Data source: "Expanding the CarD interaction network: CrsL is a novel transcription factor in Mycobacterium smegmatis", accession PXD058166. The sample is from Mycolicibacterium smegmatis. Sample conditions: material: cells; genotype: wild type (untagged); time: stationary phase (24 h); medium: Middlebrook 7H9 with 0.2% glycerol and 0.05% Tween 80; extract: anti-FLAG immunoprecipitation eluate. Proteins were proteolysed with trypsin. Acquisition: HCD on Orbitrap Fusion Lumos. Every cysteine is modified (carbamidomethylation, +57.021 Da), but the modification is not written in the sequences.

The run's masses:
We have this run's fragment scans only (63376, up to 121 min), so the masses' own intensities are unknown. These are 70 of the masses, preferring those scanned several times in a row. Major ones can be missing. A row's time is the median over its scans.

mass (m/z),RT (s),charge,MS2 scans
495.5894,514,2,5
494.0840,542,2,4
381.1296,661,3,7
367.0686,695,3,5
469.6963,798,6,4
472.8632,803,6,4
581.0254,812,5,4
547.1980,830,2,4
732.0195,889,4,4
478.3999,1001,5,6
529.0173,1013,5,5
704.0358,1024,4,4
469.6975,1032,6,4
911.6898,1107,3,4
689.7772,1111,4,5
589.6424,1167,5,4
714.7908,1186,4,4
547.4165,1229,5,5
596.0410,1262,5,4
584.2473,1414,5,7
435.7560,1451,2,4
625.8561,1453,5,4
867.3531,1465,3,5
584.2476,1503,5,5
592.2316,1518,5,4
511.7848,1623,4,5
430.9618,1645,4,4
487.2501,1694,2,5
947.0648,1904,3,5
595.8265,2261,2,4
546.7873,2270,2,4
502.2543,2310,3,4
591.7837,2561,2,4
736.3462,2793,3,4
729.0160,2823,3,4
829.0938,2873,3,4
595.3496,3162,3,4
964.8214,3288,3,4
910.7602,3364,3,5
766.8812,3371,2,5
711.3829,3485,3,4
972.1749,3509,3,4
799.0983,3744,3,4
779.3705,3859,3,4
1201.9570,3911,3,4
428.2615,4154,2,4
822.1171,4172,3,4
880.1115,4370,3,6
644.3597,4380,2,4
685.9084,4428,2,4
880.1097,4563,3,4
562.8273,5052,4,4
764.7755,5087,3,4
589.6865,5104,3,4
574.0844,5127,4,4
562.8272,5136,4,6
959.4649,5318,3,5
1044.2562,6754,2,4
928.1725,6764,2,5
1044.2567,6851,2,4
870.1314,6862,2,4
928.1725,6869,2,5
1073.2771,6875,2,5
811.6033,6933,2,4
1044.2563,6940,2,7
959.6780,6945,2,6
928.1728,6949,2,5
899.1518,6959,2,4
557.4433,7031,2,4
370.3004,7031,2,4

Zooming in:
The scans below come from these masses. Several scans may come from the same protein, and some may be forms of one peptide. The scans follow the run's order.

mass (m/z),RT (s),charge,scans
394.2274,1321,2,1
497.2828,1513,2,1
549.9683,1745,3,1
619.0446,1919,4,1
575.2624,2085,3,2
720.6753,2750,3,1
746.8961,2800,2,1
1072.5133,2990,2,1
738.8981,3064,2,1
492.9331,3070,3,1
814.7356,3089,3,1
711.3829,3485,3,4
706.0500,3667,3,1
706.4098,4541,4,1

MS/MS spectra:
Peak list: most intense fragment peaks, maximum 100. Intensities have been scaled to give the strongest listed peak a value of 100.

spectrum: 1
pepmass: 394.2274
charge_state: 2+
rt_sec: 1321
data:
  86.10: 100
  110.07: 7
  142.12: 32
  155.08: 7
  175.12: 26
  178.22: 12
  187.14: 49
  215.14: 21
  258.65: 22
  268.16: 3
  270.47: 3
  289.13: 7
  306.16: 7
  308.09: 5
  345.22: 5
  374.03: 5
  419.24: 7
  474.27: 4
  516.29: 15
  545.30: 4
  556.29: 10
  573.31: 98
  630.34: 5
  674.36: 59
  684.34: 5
Match: ITGPIMR, probability 99%
From: Acyltransferase family protein (MSMEG_6409, A0R634)
Peak assignments: 86.10: immonium L/I, 155.08: int. GP, 175.12: y1, 187.14: a2, 215.14: b2, 258.65: y4^2+, 268.16: int. GPI, 289.13: y2-NH3, 306.16: y2, 419.24: y3, 516.29: y4, 556.29: y5-NH3, 573.31: y5, 674.36: y6

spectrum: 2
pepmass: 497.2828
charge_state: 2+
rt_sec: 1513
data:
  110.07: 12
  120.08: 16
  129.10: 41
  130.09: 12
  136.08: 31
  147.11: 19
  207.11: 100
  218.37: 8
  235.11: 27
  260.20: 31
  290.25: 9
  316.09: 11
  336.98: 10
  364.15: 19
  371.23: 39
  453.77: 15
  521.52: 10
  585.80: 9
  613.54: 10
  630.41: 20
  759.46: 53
Match: SFEIKELK, probability 99%
From: Acyltransferase family protein (MSMEG_6409, A0R634)
Peak assignments: 120.08: immonium F, 129.10: y1-H2O, 130.09: y1-NH3, 147.11: y1, 207.11: a2, 235.11: b2, 260.20: y2, 364.15: b3, 371.23: y3-H2O, 453.77: y7^2+, 630.41: y5, 759.46: y6

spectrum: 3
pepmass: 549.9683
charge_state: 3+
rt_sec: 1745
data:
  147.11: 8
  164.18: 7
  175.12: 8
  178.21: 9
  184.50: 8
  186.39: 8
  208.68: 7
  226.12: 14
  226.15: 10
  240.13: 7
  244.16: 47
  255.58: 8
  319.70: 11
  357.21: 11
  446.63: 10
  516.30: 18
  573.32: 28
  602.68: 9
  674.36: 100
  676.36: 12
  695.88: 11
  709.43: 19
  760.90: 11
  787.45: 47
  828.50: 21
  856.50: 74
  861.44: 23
Relative to scan 1, the neutral mass is about 860.44 Da heavier. Shared peaks include that scan's y1, y4, y5 and y6.
Match: KEVFDNKITGPIMR, probability 99%
From: Acyltransferase family protein (MSMEG_6409, A0R634)
Peak assignments: 175.12: y1, 240.13: b2-H2O, 357.21: b3, 516.30: y4, 573.32: y5, 674.36: y6, 695.88: y12^2+, 787.45: y7, 861.44: b7

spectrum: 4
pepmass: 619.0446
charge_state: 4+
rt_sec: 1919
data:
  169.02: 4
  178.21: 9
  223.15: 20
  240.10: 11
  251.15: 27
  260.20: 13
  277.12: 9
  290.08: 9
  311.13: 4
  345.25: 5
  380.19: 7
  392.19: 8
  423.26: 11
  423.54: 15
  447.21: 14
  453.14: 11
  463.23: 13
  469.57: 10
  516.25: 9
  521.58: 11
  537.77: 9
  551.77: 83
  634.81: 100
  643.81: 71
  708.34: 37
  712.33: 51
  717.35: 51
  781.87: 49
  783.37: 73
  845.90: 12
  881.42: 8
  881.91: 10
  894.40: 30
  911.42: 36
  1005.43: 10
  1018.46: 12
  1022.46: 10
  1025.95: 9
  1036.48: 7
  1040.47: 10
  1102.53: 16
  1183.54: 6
Match: HIEVDRHSGAPSFEQACEYLK, probability 99%
From: Acyltransferase family protein (MSMEG_6409, A0R634)
Peak assignments: 223.15: a2, 251.15: b2, 260.20: y2, 277.12: int. FE, 290.08: int. CE, 380.19: b3, 392.19: y6^2+, 423.26: y3, 447.21: y7-H2O^2+, 453.14: int. CEY, 516.25: b9^2+, 521.58: b14^3+, 551.77: b10^2+, 634.81: b12-H2O^2+, 643.81: b12^2+, 708.34: b13-H2O^2+, 712.33: y5, 717.35: b13^2+, 781.87: b14^2+, 783.37: y6, 845.90: b15^2+, 881.42: b16^2+, 881.91: b16^2+ M+1, 894.40: y7-NH3, 911.42: y7, 1022.46: y8-H2O, 1025.95: b18^2+, 1040.47: y8, 1102.53: b10

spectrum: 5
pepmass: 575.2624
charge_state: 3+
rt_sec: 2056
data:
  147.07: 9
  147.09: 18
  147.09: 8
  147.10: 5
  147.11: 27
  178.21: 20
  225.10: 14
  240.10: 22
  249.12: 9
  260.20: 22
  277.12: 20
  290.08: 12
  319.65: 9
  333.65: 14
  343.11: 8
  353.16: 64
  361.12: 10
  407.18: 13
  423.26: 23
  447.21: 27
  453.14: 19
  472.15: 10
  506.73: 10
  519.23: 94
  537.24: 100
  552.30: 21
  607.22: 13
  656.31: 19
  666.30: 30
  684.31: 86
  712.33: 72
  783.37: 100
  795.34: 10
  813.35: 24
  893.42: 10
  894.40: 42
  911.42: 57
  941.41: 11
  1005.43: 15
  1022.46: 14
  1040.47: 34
Against scan 4, the neutral mass is about 749.38 Da lighter. Recurring here: that scan's y2, y3, y5, y6, y7 and y8. Shifted by that mass, divided by the ion's charge: that scan's b10 to 353.16 (b4 here), b14^2+ to 407.18 (b8^2+ here), b16^2+ to 506.73 (b10^2+ here).
Match: HSGAPSFEQACEYLK, probability 99%
From: Acyltransferase family protein (MSMEG_6409, A0R634)
Peak assignments: 147.11: y1, 225.10: b2, 249.12: int. FE-CO, 260.20: y2, 277.12: int. FE, 290.08: int. CE, 333.65: b7-H2O^2+, 343.11: int. ACE-H2O, 353.16: b4, 361.12: int. ACE, 407.18: b8^2+, 423.26: y3, 447.21: y7-H2O^2+, 453.14: int. CEY, 506.73: b10^2+, 519.23: b6-H2O, 537.24: b6, 552.30: y4, 656.31: a7, 666.30: b7-H2O, 684.31: b7, 712.33: y5, 783.37: y6, 795.34: b8-H2O, 813.35: b8, 893.42: y7-H2O, 894.40: y7-NH3, 911.42: y7, 941.41: b9, 1022.46: y8-H2O, 1040.47: y8

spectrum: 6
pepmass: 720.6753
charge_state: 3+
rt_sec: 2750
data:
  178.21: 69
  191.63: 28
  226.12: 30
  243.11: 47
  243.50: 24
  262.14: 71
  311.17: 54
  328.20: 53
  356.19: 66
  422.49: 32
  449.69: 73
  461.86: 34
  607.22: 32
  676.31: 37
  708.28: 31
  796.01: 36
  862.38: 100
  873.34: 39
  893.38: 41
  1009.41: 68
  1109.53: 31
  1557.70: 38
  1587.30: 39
Match: LGGGAPSLAEANLM(ox)DAEEAAEK, probability 60%
From: Acyltransferase family protein (MSMEG_6409, A0R634), if the peptide is right
Peak assignments: 226.12: int. GAP, 243.11: int. GGGA, 328.20: a5, 356.19: b5, 676.31: y6, 862.38: y8, 1009.41: y9

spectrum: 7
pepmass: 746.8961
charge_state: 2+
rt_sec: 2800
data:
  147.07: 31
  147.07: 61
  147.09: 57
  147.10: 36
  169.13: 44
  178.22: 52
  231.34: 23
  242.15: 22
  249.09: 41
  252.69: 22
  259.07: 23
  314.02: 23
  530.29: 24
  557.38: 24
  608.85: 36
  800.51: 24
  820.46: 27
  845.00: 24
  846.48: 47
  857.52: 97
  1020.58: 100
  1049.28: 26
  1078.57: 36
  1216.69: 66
Match: M(ox)EPVYGTVIQLAR, probability 90%
From: Acyltransferase family protein (MSMEG_6409, A0R634)
Peak assignments: 242.15: int. IQ, 249.09: a2, 259.07: b2-H2O, 608.85: y11^2+, 857.52: y8, 1020.58: y9, 1216.69: y11

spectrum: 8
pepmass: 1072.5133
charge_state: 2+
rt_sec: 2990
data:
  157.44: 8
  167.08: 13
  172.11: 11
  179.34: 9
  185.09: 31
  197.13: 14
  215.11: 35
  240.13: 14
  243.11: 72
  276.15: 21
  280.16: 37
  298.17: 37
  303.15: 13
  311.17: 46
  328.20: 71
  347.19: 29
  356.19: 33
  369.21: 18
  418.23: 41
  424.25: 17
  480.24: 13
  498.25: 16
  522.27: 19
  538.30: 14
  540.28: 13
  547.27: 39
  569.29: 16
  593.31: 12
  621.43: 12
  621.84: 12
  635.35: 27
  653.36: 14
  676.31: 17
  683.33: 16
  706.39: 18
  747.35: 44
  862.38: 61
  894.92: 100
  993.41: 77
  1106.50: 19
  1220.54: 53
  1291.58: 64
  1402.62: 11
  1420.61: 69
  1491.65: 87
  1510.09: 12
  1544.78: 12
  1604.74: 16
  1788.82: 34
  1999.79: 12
Match: LGGGAPSLAEANLMDAEEAAEK, probability 99%
From: Acyltransferase family protein (MSMEG_6409, A0R634)
Peak assignments: 167.08: int. PS-H2O, 185.09: int. PS, 243.11: int. GGGA, 276.15: y2, 280.16: int. PSL-H2O, 298.17: int. PSL, 328.20: a5, 347.19: y3, 356.19: b5, 369.21: int. APSL, 418.23: y4, 498.25: int. PSLAE, 522.27: b7-H2O, 540.28: b7, 547.27: y5, 569.29: int. PSLAEA, 635.35: b8-H2O, 653.36: b8, 676.31: y6, 706.39: b9-H2O, 747.35: y7, 862.38: y8, 894.92: y17^2+, 993.41: y9, 1106.50: y10, 1220.54: y11, 1291.58: y12, 1402.62: y13-H2O, 1420.61: y13, 1491.65: y14, 1604.74: y15, 1788.82: y17

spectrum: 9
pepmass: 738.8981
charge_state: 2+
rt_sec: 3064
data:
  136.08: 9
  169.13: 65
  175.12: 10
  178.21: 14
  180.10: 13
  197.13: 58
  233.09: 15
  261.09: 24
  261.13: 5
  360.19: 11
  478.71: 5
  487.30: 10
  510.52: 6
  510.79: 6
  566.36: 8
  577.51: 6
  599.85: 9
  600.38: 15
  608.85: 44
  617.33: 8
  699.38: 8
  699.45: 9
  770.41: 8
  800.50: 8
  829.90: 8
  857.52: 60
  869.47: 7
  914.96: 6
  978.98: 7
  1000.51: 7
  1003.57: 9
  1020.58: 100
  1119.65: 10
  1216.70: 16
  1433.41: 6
Relative to scan 7, the neutral mass is about 16.00 Da lighter. Shared peaks include scan 7's y8, y9, y11 and y11^2+.
Match: MEPVYGTVIQLAR, probability 99%
From: Acyltransferase family protein (MSMEG_6409, A0R634)
Peak assignments: 136.08: immonium Y, 169.13: int. PV-CO, 175.12: y1, 197.13: int. PV, 233.09: a2, 261.09: b2, 360.19: int. PVY, 487.30: y4, 510.79: y9^2+, 599.85: y11-H2O^2+, 600.38: y5, 608.85: y11^2+, 617.33: int. PVYGTV, 699.45: y6, 800.50: y7, 857.52: y8, 1020.58: y9, 1119.65: y10, 1216.70: y11

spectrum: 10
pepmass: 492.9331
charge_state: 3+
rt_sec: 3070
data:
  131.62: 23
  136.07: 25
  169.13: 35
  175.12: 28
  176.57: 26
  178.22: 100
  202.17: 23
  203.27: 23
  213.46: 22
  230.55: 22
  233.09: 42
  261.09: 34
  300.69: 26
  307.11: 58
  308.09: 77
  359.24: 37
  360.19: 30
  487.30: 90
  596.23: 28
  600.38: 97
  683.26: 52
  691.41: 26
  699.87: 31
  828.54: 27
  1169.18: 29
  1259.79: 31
The same neutral mass as scan 9, at another charge and at about the same time. Shared peaks include scan 9's b2, y1, y4 and y5.
Match: MEPVYGTVIQLAR, probability 90%
From: Acyltransferase family protein (MSMEG_6409, A0R634)
Peak assignments: 136.07: immonium Y, 175.12: y1, 233.09: a2, 261.09: b2, 300.69: y5^2+, 359.24: y3, 360.19: int. PVY, 487.30: y4, 600.38: y5

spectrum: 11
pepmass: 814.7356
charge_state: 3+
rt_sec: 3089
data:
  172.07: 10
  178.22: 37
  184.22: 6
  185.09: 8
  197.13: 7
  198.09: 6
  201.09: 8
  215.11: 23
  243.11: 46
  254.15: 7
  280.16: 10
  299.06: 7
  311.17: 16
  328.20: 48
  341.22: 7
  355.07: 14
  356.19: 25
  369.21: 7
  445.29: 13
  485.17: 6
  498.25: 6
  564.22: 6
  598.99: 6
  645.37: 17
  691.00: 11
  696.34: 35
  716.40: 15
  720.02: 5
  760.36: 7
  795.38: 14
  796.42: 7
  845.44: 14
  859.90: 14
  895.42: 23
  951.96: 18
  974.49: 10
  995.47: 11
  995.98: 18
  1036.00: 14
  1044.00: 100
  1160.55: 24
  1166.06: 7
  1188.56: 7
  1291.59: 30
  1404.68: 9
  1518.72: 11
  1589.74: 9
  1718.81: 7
Relative to scan 8, this peptide measures about 298.17 Da heavier. The peaks in common include scan 8's b5. Moved by the same mass: scan 8's y3 to 645.37 (y6 here), y4 to 716.40 (y7 here), y5 to 845.44 (y8 here), y6 to 974.49 (y9 here), y8 to 1160.55 (y11 here).
Match: LGGGAPSLAEANLMDAEEAAEKAAR, probability 99%
From: Acyltransferase family protein (MSMEG_6409, A0R634)
Peak assignments: 172.07: int. GGG, 185.09: int. PS, 201.09: int. AE, 243.11: int. GGGA, 328.20: a5, 356.19: b5, 369.21: int. APSL, 445.29: y4, 498.25: int. PSLAE, 645.37: y6, 716.40: y7, 795.38: y15^2+, 845.44: y8, 859.90: y16^2+, 895.42: y17^2+, 951.96: y18^2+, 974.49: y9, 995.47: y19^2+, 995.98: y19^2+ M+1, 1044.00: y20^2+, 1160.55: y11, 1291.59: y12, 1404.68: y13, 1518.72: y14, 1589.74: y15, 1718.81: y16

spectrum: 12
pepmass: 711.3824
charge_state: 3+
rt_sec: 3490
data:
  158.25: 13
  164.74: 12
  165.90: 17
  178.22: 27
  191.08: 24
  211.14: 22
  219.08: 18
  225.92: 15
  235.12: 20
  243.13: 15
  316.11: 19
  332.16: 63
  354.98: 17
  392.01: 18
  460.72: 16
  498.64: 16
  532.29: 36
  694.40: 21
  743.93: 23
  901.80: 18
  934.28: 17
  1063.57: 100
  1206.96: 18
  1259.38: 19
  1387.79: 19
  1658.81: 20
Match: M(ox)AIEADVPIIPHIVWGAQR, probability 60%
From: Acyltransferase family protein (MSMEG_6409, A0R634), if the peptide is right
Peak assignments: 191.08: a2, 219.08: b2, 316.11: int. EAD, 332.16: b3, 532.29: y9^2+, 1063.57: y9

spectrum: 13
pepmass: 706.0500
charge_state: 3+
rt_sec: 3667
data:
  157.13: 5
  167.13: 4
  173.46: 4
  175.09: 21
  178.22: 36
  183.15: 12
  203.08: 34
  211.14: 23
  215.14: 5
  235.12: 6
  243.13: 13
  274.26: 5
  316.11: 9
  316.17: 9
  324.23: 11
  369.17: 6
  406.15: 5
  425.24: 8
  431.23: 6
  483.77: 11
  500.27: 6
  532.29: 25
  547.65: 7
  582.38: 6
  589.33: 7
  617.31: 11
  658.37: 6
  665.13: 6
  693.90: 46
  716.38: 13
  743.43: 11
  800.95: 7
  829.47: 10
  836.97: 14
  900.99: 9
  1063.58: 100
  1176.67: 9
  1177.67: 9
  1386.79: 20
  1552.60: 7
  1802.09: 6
Match: MAIEADVPIIPHIVWGAQR, probability 99%
From: Acyltransferase family protein (MSMEG_6409, A0R634)
Peak assignments: 175.09: a2, 183.15: int. PI-CO, 203.08: b2, 211.14: int. PI, 215.14: int. IE-CO, 235.12: int. PH, 243.13: int. IE, 316.11: int. EAD, 316.17: b3, 324.23: int. PII, 425.24: int. DVPI, 431.23: y4, 483.77: y8^2+, 532.29: y9^2+, 617.31: y5, 693.90: y12^2+, 716.38: y6, 743.43: y13^2+, 800.95: y14^2+, 829.47: y7, 900.99: y16^2+, 1063.58: y9, 1176.67: y10, 1177.67: y10 M+1, 1386.79: y12

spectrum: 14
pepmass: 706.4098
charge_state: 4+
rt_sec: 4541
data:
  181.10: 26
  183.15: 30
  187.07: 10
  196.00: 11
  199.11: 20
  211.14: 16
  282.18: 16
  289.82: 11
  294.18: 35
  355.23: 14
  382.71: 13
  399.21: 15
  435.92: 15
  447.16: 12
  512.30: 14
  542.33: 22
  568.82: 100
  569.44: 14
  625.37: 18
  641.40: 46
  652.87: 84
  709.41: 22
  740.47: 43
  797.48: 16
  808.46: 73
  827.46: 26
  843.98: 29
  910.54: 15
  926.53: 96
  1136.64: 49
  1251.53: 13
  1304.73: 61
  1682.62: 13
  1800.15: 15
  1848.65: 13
Match: VPIFIAVGEPIAPTLPAPELTALLHSR, probability 99%
From: Acyltransferase family protein (MSMEG_6409, A0R634)
Peak assignments: 181.10: int. PT-H2O, 183.15: int. PI-CO, 187.07: int. GE, 199.11: int. PT, 211.14: int. PI, 282.18: int. PIA, 399.21: y3, 512.30: y4, 542.33: int. PIFIA, 568.82: y10^2+, 625.37: y5, 641.40: b6, 652.87: y12^2+, 709.41: y13^2+, 740.47: b7, 808.46: y15^2+, 843.98: y16^2+, 910.54: y8, 926.53: b9, 1136.64: y10, 1304.73: y12

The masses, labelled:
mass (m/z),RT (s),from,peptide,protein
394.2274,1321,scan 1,ITGPIMR,Acyltransferase family protein (A0R634)
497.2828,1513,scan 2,SFEIKELK,Acyltransferase family protein (A0R634)
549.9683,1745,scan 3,KEVFDNKITGPIMR,Acyltransferase family protein (A0R634)
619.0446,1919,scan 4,HIEVDRHSGAPSFEQACEYLK,Acyltransferase family protein (A0R634)
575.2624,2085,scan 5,HSGAPSFEQACEYLK,Acyltransferase family protein (A0R634)
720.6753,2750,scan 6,LGGGAPSLAEANLM(ox)DAEEAAEK (uncertain),"Acyltransferase family protein (A0R634), if the peptide is right"
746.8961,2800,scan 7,M(ox)EPVYGTVIQLAR,Acyltransferase family protein (A0R634)
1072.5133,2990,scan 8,LGGGAPSLAEANLMDAEEAAEK,Acyltransferase family protein (A0R634)
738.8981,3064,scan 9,MEPVYGTVIQLAR,Acyltransferase family protein (A0R634)
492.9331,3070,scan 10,MEPVYGTVIQLAR,Acyltransferase family protein (A0R634)
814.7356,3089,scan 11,LGGGAPSLAEANLMDAEEAAEKAAR,Acyltransferase family protein (A0R634)
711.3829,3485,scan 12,M(ox)AIEADVPIIPHIVWGAQR (uncertain),"Acyltransferase family protein (A0R634), if the peptide is right"
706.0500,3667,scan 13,MAIEADVPIIPHIVWGAQR,Acyltransferase family protein (A0R634)
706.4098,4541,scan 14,VPIFIAVGEPIAPTLPAPELTALLHSR,Acyltransferase family protein (A0R634)

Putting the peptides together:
- Scans 1, 2, 3, 4, 5, 7, 8, 9, 10, 11, 13 and 14: 10 peptides of Acyltransferase family protein (MSMEG_6409, A0R634). These scans cover residues 1-13, 71-84, 88-108, 124-131, 137-155, 170-196 and 222-246 of its 263 residues. Scans 6 and 12 may belong here too.